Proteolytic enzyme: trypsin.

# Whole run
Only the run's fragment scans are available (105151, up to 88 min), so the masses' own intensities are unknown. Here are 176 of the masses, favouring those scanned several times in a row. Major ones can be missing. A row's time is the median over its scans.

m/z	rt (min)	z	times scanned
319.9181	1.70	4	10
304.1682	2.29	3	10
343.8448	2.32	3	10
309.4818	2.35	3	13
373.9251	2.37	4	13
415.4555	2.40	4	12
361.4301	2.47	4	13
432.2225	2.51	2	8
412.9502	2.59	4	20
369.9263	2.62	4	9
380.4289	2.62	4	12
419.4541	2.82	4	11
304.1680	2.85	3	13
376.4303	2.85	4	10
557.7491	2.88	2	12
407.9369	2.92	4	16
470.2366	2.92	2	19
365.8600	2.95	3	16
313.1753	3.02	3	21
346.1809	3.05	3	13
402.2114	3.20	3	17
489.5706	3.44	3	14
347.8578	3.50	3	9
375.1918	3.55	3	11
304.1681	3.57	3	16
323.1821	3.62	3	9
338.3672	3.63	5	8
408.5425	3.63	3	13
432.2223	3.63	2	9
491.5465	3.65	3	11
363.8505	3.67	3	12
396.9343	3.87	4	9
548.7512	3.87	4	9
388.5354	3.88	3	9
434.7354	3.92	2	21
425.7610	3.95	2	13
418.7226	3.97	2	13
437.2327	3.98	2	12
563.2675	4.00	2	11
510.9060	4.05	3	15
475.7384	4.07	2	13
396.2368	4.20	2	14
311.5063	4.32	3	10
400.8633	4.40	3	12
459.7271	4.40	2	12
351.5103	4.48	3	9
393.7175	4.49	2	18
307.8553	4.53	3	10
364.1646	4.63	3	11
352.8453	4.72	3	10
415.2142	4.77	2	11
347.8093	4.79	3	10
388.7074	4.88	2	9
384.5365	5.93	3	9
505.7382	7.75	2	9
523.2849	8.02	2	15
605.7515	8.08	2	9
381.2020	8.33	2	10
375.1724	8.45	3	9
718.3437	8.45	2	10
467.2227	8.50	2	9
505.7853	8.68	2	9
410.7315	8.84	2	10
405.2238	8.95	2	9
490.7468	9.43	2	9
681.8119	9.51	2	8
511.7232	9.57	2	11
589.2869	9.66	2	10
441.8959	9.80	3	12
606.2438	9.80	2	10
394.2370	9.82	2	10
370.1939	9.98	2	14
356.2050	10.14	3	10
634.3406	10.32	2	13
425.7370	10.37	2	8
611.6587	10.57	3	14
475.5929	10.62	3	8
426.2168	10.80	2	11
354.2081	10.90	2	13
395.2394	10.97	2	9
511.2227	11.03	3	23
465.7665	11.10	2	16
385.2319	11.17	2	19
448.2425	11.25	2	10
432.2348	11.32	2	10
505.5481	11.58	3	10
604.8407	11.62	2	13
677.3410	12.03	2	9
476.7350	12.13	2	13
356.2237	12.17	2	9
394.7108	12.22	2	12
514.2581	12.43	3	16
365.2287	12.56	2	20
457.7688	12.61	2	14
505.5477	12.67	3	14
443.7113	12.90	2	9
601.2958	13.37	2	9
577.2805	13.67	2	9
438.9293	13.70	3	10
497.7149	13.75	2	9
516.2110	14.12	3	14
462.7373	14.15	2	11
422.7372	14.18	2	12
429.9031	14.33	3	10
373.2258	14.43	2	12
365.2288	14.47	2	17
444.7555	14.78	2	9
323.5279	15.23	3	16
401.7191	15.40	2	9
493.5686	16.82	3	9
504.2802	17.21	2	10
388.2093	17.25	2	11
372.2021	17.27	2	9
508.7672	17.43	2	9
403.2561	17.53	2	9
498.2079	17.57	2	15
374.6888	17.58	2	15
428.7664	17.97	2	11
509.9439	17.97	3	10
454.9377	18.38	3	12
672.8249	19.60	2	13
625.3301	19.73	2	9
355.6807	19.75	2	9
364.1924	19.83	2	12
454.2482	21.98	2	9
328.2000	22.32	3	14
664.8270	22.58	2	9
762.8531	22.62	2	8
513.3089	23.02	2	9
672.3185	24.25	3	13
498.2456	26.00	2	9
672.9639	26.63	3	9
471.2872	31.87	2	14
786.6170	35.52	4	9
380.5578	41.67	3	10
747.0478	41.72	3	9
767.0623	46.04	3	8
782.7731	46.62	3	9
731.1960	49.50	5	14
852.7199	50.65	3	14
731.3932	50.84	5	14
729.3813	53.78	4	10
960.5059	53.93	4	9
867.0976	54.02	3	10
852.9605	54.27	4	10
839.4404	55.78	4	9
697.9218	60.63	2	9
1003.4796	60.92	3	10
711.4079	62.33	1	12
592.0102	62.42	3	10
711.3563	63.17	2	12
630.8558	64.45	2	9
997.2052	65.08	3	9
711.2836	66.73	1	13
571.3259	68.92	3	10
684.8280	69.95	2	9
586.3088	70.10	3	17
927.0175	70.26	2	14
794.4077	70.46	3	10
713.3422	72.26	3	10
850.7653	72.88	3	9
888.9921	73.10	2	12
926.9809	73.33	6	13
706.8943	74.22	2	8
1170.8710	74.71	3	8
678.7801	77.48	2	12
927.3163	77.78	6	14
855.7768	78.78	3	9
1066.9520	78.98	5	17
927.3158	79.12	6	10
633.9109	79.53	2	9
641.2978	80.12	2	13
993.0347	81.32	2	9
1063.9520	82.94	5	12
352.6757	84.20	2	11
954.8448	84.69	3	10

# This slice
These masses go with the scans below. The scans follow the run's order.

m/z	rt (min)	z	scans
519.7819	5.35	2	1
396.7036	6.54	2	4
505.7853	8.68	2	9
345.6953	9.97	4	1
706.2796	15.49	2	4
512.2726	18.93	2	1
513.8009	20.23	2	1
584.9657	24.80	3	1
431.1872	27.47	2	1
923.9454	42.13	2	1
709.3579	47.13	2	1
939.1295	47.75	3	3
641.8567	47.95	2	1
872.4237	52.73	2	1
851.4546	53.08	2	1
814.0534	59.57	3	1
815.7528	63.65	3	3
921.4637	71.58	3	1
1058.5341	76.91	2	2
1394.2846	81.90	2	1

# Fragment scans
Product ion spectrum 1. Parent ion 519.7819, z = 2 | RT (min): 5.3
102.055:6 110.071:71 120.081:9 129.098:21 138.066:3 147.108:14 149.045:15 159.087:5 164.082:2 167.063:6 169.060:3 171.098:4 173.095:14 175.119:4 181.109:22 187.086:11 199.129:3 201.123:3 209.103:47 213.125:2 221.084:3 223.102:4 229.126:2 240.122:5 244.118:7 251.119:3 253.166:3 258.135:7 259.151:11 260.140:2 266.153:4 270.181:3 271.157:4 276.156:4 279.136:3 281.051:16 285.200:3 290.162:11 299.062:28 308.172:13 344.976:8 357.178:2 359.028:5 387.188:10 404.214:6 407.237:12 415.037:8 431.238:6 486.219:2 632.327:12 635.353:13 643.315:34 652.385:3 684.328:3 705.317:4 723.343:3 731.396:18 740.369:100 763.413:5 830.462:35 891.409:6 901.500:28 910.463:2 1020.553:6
Proposed peptide: HAVVLDQEK (0.99)
What each peak is:
276.156 → y2
404.214 → y3
632.327 → y5
731.396 → y6
830.462 → y7
901.500 → y8
209.103 → b2
308.172 → b3
407.237 → b4
635.353 → b6
763.413 → b7
387.188 → y3-NH3
251.119 → y4-H2O 2+
290.162 → b3-H2O
181.109 → a2
270.181 → int(AVV)
357.178 → int(LDQ)
486.219 → int(LDQE)
102.055 → imm(E)
110.071 → imm(H)

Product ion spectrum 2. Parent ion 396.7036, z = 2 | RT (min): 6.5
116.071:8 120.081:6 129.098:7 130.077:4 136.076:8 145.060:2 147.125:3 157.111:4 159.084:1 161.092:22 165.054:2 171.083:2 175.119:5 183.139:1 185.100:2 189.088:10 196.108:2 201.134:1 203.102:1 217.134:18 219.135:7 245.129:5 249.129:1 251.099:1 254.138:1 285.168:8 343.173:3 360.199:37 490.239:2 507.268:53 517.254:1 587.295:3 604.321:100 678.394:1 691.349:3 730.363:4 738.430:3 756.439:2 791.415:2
Proposed peptide: TSPFGGAR (0.99)
What each peak is:
175.119 → y1
360.199 → y4
507.268 → y5
254.138 → y5 2+
604.321 → y6
691.349 → y7
189.088 → b2
285.168 → y3-H2O
343.173 → y4-NH3
587.295 → y6-NH3
161.092 → a2
217.134 → int(PF-CO)
245.129 → int(PF)
120.081 → imm(F)

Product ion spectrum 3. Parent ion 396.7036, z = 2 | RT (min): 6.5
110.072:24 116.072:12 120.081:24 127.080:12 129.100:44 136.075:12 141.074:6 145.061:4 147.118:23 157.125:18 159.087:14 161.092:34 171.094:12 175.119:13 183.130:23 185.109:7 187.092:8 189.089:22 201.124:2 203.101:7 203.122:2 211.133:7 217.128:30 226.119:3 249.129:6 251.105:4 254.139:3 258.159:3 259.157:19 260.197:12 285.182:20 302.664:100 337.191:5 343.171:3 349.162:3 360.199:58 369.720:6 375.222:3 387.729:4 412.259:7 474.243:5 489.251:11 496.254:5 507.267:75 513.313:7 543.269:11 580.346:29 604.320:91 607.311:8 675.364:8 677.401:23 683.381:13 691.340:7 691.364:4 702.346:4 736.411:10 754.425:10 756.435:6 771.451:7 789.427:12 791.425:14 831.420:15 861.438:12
Same precursor as scan 2 and at about the same time. The peaks in common include that scan's b2, y1, y4, y5, y5 2+ and y6.
Proposed peptide: TSPFGGAR (0.99)
What each peak is:
175.119 → y1
360.199 → y4
507.267 → y5
254.139 → y5 2+
604.320 → y6
302.664 → y6 2+
189.089 → b2
343.171 → y4-NH3
161.092 → a2
120.081 → imm(F)

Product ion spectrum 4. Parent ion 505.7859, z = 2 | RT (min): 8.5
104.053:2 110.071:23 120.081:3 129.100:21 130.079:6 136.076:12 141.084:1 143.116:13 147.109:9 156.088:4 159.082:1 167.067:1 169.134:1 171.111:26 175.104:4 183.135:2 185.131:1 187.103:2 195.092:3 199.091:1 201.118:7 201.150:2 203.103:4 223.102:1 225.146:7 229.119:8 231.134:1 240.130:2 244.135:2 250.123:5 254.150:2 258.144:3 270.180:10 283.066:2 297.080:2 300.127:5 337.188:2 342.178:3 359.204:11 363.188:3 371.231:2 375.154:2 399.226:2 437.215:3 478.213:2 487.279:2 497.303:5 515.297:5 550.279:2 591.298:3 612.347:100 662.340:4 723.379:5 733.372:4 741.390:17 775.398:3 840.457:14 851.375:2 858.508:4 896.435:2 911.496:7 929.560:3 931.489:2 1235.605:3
Proposed peptide: VAVEPGVPSR (0.99)
What each peak is:
359.204 → y3
515.297 → y5
612.347 → y6
741.390 → y7
840.457 → y8
911.496 → y9
171.111 → b2
270.180 → b3
399.226 → b4
342.178 → y3-NH3
723.379 → y7-H2O
143.116 → a2
371.231 → a4
229.119 → int(VE)
254.150 → int(PGV)

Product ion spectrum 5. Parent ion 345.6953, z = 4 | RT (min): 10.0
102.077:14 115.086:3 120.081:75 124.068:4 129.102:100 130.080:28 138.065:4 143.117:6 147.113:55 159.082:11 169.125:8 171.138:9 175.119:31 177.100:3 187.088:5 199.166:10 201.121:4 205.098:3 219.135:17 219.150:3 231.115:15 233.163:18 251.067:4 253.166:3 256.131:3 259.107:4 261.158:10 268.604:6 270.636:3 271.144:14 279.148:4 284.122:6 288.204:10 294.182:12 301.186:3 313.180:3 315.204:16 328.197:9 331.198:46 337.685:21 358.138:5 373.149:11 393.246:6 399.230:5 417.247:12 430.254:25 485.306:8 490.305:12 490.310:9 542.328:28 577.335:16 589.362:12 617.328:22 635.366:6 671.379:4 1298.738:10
Proposed peptide: HHNM(+15.99)LLKPVFK (0.95)
What each peak is:
147.113 → y1
294.182 → y2
393.246 → y3
490.305 → y4
331.198 → y8 3+
138.065 → b2 2+
268.604 → b4 2+
617.328 → b10 2+
129.102 → y1-H2O
301.186 → y5-NH3 2+
120.081 → imm(F)

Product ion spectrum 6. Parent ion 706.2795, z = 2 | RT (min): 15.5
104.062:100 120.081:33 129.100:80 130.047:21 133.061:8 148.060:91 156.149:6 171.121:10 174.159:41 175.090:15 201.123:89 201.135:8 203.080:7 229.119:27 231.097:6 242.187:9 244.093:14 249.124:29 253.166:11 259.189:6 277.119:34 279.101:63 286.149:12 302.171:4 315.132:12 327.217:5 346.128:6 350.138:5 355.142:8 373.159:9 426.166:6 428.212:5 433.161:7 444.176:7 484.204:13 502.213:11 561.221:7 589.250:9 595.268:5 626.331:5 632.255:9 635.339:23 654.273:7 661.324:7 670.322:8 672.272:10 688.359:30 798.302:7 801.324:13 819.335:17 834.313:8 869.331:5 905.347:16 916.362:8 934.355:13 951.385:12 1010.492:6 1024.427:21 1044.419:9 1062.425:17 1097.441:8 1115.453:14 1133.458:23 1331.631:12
Proposed peptide: DIGSESTEDQAME (0.99)
What each peak is:
148.060 → y1
279.101 → y2
350.138 → y3
229.119 → b2
502.213 → b5
589.250 → b6
819.335 → b8
934.355 → b9
1062.425 → b10
1133.458 → b11
484.204 → b5-H2O
801.324 → b8-H2O
916.362 → b9-H2O
1044.419 → b10-H2O
1115.453 → b11-H2O
201.123 → a2
315.132 → int(DQA)

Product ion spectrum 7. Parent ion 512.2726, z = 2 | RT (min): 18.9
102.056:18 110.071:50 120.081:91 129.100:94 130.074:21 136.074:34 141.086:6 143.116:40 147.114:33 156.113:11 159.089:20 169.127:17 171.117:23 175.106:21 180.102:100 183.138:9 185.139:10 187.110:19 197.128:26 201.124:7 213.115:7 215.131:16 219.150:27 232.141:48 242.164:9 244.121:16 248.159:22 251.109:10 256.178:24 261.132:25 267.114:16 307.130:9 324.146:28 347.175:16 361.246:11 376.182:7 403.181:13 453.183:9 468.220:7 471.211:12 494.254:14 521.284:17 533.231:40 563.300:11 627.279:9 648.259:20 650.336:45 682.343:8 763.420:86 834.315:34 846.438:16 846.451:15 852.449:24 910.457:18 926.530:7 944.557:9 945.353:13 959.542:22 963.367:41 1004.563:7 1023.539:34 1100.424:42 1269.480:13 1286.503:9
Proposed peptide: LM(+15.99)LSSDITK (0.99)
What each peak is:
147.114 → y1
248.159 → y2
361.246 → y3
563.300 → y5
650.336 → y6
763.420 → y7
910.457 → y8
261.132 → b2
197.128 → b2-CH4SO
1023.539 → precursor

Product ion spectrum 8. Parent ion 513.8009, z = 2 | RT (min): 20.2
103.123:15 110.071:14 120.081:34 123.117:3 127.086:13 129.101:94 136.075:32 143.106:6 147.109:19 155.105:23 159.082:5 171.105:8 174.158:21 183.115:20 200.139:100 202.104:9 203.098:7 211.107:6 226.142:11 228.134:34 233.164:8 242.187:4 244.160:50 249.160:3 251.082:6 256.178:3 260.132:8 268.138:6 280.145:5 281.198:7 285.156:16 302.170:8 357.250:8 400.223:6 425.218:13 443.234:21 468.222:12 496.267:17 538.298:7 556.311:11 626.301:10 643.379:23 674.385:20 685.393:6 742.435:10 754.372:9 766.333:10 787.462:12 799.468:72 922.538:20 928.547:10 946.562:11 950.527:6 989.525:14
Proposed peptide: NLGVQSALPK (0.90)
What each peak is:
357.250 → y3
643.379 → y6
799.468 → y8
228.134 → b2
285.156 → b3
129.101 → y1-H2O
249.160 → y5-H2O 2+
211.107 → b2-NH3
200.139 → a2

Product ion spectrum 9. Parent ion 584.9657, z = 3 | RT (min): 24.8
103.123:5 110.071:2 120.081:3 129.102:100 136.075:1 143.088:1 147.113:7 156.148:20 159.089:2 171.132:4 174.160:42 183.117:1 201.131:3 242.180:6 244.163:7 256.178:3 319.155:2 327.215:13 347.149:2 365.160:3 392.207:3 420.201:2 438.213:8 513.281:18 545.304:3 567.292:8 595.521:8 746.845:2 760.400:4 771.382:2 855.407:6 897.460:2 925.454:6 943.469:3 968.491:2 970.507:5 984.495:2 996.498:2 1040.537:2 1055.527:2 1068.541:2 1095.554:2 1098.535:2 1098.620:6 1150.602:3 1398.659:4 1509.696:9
Proposed peptide: LLQNWNSHSQGPFPK (0.90)
What each peak is:
147.113 → y1
244.163 → y2
545.304 → y5
760.400 → y7
897.460 → y8
984.495 → y9
1098.535 → y10
1398.659 → y12
129.102 → y1-H2O
110.071 → imm(H)
120.081 → imm(F)

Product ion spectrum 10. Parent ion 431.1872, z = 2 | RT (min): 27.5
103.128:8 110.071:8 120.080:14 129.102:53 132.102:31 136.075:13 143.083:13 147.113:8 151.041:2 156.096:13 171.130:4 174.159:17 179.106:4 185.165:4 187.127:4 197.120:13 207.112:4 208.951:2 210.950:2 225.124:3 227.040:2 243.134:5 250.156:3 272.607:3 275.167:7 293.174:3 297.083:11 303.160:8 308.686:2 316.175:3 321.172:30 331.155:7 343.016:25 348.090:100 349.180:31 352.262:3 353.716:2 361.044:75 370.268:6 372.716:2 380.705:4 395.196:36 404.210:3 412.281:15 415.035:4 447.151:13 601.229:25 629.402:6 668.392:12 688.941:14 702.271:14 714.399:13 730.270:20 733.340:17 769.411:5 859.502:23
Proposed peptide: none found

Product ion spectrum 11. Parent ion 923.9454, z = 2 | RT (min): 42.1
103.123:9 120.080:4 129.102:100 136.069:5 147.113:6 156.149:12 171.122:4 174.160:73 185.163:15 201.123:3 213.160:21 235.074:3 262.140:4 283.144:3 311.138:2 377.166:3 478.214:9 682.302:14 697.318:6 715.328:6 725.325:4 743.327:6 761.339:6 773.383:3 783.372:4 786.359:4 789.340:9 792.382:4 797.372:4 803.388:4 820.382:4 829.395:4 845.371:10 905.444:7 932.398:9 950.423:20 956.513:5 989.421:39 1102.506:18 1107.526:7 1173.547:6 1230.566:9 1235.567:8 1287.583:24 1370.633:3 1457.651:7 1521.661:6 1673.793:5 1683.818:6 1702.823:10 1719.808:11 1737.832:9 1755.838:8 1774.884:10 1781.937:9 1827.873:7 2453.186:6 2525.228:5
Proposed peptide: VLLSM(+15.99)GGAIGSYGFTDDK (0.99)
What each peak is:
147.113 → y1
262.140 → y2
377.166 → y3
478.214 → y4
682.302 → y6
845.371 → y7
932.398 → y8
989.421 → y9
1102.506 → y10
1173.547 → y11
1230.566 → y12
1287.583 → y13
1521.661 → y15
761.339 → y15 2+
213.160 → b2
129.102 → y1-H2O
1457.651 → y15-CH4SO
1683.818 → y17-CH4SO
185.163 → a2
120.080 → imm(F)

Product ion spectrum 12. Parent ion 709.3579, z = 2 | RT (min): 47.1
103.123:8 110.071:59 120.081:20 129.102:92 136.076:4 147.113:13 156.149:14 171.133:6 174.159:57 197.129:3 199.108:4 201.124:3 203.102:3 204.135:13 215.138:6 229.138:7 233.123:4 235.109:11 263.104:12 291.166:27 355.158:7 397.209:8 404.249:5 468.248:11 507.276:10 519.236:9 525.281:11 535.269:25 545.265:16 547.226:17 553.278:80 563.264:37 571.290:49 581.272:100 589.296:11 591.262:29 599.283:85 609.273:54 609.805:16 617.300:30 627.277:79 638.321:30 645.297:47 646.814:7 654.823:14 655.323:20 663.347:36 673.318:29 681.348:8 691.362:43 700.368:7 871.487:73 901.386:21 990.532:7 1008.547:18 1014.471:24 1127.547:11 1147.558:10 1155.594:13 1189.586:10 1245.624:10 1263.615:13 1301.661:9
Proposed peptide: DFFHPEQLISGK (0.99)
What each peak is:
147.113 → y1
204.135 → y2
291.166 → y3
404.249 → y4
871.487 → y8
1008.547 → y9
1155.594 → y10
263.104 → b2
547.226 → b4
901.386 → b7
1014.471 → b8
1127.547 → b9
129.102 → y1-H2O
990.532 → y9-H2O
599.283 → b10-NH3 2+
235.109 → a2
519.236 → a4
700.368 → precursor-H2O 2+
468.248 → int(PEQL)
110.071 → imm(H)
120.081 → imm(F)

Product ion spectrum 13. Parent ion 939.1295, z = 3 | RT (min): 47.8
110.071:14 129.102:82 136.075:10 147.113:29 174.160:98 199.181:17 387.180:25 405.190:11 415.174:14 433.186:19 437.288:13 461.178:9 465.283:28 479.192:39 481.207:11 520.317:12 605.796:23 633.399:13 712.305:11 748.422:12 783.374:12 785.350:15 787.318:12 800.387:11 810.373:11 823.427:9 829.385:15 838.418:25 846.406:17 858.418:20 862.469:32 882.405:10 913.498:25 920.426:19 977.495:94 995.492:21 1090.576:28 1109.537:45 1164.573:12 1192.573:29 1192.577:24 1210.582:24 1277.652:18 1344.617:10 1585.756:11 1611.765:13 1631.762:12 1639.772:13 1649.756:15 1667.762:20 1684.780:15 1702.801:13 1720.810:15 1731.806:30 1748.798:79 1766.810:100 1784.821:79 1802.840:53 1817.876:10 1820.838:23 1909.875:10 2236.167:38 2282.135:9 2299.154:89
Proposed peptide: not identified

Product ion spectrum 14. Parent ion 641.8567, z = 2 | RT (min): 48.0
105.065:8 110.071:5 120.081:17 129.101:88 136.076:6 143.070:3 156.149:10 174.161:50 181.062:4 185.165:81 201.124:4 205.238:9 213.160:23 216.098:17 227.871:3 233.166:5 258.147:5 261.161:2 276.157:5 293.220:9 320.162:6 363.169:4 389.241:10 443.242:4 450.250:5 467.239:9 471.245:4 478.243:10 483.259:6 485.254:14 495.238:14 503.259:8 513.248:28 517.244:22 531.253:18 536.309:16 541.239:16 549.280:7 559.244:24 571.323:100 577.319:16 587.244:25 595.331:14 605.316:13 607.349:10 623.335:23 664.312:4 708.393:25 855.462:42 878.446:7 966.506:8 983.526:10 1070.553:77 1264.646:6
Proposed peptide: VISQFTAFIEK (0.99)
What each peak is:
276.157 → y2
389.241 → y3
536.309 → y4
607.349 → y5
708.393 → y6
855.462 → y7
983.526 → y8
1070.553 → y9
213.160 → b2
129.101 → y1-H2O
258.147 → y2-H2O
483.259 → y8-H2O 2+
185.165 → a2
320.162 → int(FTA)
363.169 → int(SQF)
120.081 → imm(F)

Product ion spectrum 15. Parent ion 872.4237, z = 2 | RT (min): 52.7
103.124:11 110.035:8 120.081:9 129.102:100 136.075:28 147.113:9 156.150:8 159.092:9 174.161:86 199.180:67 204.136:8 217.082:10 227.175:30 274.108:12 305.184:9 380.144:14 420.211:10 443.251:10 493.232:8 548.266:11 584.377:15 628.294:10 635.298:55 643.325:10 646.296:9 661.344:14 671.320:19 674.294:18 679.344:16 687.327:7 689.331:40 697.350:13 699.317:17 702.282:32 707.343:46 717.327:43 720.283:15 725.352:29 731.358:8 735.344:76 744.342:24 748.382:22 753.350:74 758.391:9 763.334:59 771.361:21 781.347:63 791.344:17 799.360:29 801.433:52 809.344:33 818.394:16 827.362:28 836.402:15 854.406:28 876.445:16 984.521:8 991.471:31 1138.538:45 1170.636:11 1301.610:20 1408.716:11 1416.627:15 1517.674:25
Proposed peptide: LITDYFDQISQDTGK (0.99)
What each peak is:
147.113 → y1
204.136 → y2
305.184 → y3
420.211 → y4
548.266 → y5
635.298 → y6
748.382 → y7
876.445 → y8
991.471 → y9
1138.538 → y10
1301.610 → y11
1416.627 → y12
1517.674 → y13
227.175 → b2
443.251 → b4
129.102 → y1-H2O
731.358 → y7-NH3
199.180 → a2
380.144 → int(TDY)
493.232 → int(ITDY)
120.081 → imm(F)
136.075 → imm(Y)

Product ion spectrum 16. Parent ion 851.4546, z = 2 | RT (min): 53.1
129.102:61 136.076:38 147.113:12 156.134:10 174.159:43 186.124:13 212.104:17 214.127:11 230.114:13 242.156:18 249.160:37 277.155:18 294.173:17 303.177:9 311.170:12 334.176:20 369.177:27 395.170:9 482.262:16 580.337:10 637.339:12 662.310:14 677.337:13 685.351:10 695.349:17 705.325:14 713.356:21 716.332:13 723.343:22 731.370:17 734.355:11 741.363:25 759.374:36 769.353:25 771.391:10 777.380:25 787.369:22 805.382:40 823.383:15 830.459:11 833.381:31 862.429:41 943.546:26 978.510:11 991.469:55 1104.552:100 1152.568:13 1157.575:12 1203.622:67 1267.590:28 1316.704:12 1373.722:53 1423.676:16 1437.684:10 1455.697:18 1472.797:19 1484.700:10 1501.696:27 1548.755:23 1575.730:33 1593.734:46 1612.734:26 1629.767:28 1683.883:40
Proposed peptide: QTVGLVLESLTEEQR (0.99)
What each peak is:
303.177 → y2
662.310 → y5
862.429 → y7
991.469 → y8
1104.552 → y9
1203.622 → y10
1316.704 → y11
1373.722 → y12
1472.797 → y13
230.114 → b2
212.104 → b2-H2O
311.170 → b3-H2O
369.177 → b4-NH3
482.262 → b5-NH3

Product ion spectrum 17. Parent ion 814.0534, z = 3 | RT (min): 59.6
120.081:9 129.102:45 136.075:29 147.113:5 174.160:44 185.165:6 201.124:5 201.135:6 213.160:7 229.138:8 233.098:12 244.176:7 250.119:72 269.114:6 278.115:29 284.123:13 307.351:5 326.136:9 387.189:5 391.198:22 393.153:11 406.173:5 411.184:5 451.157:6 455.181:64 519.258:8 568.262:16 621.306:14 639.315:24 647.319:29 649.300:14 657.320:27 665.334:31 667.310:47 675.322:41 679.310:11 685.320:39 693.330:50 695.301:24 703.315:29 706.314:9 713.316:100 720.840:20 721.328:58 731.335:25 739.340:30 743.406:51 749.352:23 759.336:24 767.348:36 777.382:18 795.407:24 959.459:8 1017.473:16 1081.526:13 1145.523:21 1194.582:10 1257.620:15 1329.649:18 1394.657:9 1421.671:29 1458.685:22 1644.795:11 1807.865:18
Proposed peptide: NYINQYSEVAIQMVMHM(+15.99)QPK (0.75) or NYINQYSEVAIQMVM(+15.99)HMQPK (0.10)
Localization is not certain.
What each peak is, taking the likeliest candidate:
147.113 → y1
519.258 → y4
1017.473 → y8
1145.523 → y9
1329.649 → y11
665.334 → y11 2+
1644.795 → y14
1807.865 → y15
278.115 → b2
391.198 → b3
129.102 → y1-H2O
1081.526 → y9-CH4SO
621.306 → y10-NH3 2+
959.459 → y16-H2O 2+
250.119 → a2
387.189 → int(SEVA)
406.173 → int(NQY)
136.075 → imm(Y)

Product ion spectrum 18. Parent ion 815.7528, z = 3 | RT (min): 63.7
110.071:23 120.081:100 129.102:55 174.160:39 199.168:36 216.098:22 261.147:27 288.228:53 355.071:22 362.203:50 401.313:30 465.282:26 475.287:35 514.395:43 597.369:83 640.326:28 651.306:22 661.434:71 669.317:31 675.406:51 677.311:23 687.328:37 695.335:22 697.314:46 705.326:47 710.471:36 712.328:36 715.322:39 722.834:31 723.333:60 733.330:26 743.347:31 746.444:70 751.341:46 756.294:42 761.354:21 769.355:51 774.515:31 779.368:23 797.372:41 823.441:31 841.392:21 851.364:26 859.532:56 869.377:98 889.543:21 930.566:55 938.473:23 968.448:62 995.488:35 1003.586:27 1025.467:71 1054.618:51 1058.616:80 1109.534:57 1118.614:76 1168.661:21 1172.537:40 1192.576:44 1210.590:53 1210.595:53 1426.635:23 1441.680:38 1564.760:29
Proposed peptide: EHGPYDGIVGFSQGAALASIITNK (0.99)
What each peak is:
362.203 → y3
475.287 → y4
675.406 → y6
746.444 → y7
859.532 → y8
930.566 → y9
1058.616 → y11
756.294 → b7
869.377 → b8
968.448 → b9
1025.467 → b10
1172.537 → b11
722.834 → b14 2+
129.102 → y1-H2O
1168.661 → y12-H2O
851.364 → b8-H2O
1426.635 → b14-H2O
841.392 → b17-H2O 2+
110.071 → imm(H)
120.081 → imm(F)

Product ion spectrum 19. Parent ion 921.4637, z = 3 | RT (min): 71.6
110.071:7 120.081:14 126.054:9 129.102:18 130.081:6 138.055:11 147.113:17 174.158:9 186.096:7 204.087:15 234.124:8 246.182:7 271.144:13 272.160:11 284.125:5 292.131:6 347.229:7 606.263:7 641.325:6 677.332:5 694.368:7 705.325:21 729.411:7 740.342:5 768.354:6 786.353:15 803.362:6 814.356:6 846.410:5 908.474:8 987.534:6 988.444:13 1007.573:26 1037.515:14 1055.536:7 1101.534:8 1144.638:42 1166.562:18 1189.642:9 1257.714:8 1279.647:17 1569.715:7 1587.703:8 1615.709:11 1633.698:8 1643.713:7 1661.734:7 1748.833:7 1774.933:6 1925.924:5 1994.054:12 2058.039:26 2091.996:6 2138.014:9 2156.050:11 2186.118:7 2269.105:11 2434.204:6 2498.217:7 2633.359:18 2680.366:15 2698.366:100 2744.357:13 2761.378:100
Proposed peptide: KGSM(+15.99)ADVPADLM(+15.99)EQIHGLETLFTVK (0.99)
What each peak is:
147.113 → y1
246.182 → y2
347.229 → y3
1007.573 → y9
1144.638 → y10
1257.714 → y11
1774.933 → y15
2058.039 → y18
606.263 → b6
705.325 → b7
988.444 → b10
1101.534 → b11
1925.924 → b18
2269.105 → b21
129.102 → y1-H2O
1994.054 → y18-CH4SO
641.325 → b7-CH4SO
1748.833 → b17-CH4SO
2091.996 → b20-CH4SO
2138.014 → b20-H2O
677.332 → a7
284.125 → int(PAD)
110.071 → imm(H)
120.081 → imm(F)

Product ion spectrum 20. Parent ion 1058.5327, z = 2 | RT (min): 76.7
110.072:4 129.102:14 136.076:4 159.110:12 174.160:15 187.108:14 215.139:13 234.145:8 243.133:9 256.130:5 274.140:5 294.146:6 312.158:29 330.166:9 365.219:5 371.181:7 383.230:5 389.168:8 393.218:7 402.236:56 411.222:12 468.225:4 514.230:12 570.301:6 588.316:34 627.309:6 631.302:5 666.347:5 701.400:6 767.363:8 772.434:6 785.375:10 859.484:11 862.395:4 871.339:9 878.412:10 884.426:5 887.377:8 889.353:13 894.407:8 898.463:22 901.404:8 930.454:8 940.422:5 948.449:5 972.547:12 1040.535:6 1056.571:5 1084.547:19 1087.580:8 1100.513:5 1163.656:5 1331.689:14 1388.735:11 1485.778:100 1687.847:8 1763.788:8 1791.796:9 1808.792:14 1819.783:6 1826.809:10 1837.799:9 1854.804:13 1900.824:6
Proposed peptide: EISVSDPGPFDLSAIWPASK (0.99)
What each peak is:
234.145 → y2
402.236 → y4
588.316 → y5
701.400 → y6
772.434 → y7
859.484 → y8
972.547 → y9
1087.580 → y10
1331.689 → y12
666.347 → y12 2+
1388.735 → y13
1485.778 → y14
1687.847 → y16
243.133 → b2
330.166 → b3
631.302 → b6
785.375 → b8
129.102 → y1-H2O
570.301 → y5-H2O
312.158 → b3-H2O
411.222 → b4-H2O
767.363 → b8-H2O
215.139 → a2
187.108 → int(SV)
256.130 → int(PAS)
274.140 → int(SVS)
389.168 → int(SVSD)
514.230 → int(PGPFD)

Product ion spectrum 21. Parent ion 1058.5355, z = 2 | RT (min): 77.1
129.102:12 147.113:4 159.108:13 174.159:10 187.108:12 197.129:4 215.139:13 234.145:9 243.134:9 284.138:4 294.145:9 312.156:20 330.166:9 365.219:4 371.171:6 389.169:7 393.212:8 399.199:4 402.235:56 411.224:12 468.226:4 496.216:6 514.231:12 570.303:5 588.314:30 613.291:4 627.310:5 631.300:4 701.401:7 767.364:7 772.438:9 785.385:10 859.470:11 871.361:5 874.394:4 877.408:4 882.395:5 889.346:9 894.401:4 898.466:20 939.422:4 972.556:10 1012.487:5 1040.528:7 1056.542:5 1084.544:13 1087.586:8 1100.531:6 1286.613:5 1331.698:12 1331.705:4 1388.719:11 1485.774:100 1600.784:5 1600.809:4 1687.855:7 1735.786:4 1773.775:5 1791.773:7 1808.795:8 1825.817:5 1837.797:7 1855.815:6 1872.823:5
The same precursor as scan 20 and at about the same time. Recurring here: that scan's y7, y8, y9, y10, y12, y13, y14 and y16.
Proposed peptide: EISVSDPGPFDLSAIWPASK (0.99)
What each peak is:
147.113 → y1
234.145 → y2
402.235 → y4
588.314 → y5
701.401 → y6
772.438 → y7
859.470 → y8
972.556 → y9
1087.586 → y10
1331.698 → y12
1388.719 → y13
1485.774 → y14
1600.809 → y15
1687.855 → y16
243.134 → b2
330.166 → b3
631.300 → b6
129.102 → y1-H2O
570.303 → y5-H2O
312.156 → b3-H2O
411.224 → b4-H2O
613.291 → b6-H2O
767.364 → b8-H2O
215.139 → a2
187.108 → int(SV)
284.138 → int(WP)
389.169 → int(SVSD)
514.231 → int(PGPFD)

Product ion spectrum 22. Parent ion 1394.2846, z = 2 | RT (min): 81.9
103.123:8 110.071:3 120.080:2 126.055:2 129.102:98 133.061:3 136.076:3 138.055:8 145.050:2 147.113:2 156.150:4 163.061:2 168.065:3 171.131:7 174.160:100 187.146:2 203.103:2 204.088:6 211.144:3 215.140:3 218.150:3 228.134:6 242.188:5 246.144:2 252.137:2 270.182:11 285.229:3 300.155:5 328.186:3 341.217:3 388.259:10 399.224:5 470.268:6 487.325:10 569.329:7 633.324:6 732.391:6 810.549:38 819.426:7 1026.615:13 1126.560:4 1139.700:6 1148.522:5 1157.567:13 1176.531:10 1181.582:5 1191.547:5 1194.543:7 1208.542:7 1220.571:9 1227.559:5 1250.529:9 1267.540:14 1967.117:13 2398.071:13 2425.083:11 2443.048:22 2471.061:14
Proposed peptide: GIVVEAYSPLGSGTSDIITDPIIVGLAK isolated at M+2 (0.90)
What each peak is:
147.113 → y1
218.150 → y2
388.259 → y4
487.325 → y5
810.549 → y8
1026.615 → y10
1139.700 → y11
1967.117 → y20
270.182 → b3
569.329 → b6
732.391 → b7
819.426 → b8
129.102 → y1-H2O
242.188 → a3
300.155 → int(VEA)
328.186 → int(VVE)
341.217 → int(VGLA)
399.224 → int(VVEA)
136.076 → imm(Y)

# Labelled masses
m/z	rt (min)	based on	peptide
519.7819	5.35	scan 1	HAVVLDQEK
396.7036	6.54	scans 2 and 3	TSPFGGAR
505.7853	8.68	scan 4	VAVEPGVPSR
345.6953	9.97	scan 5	HHNM(+15.99)LLKPVFK
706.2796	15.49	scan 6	DIGSESTEDQAME
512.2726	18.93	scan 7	LM(+15.99)LSSDITK
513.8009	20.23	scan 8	NLGVQSALPK
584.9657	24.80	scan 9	LLQNWNSHSQGPFPK
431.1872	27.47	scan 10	unknown
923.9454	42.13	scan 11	VLLSM(+15.99)GGAIGSYGFTDDK
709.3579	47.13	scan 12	DFFHPEQLISGK
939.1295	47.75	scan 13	unknown
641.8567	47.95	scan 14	VISQFTAFIEK
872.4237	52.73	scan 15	LITDYFDQISQDTGK
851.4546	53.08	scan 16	QTVGLVLESLTEEQR
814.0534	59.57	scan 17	NYINQYSEVAIQMVMHM(+15.99)QPK (site uncertain)
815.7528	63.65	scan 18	EHGPYDGIVGFSQGAALASIITNK
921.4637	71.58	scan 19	KGSM(+15.99)ADVPADLM(+15.99)EQIHGLETLFTVK
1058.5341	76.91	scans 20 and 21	EISVSDPGPFDLSAIWPASK
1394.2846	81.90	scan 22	GIVVEAYSPLGSGTSDIITDPIIVGLAK isolated at M+2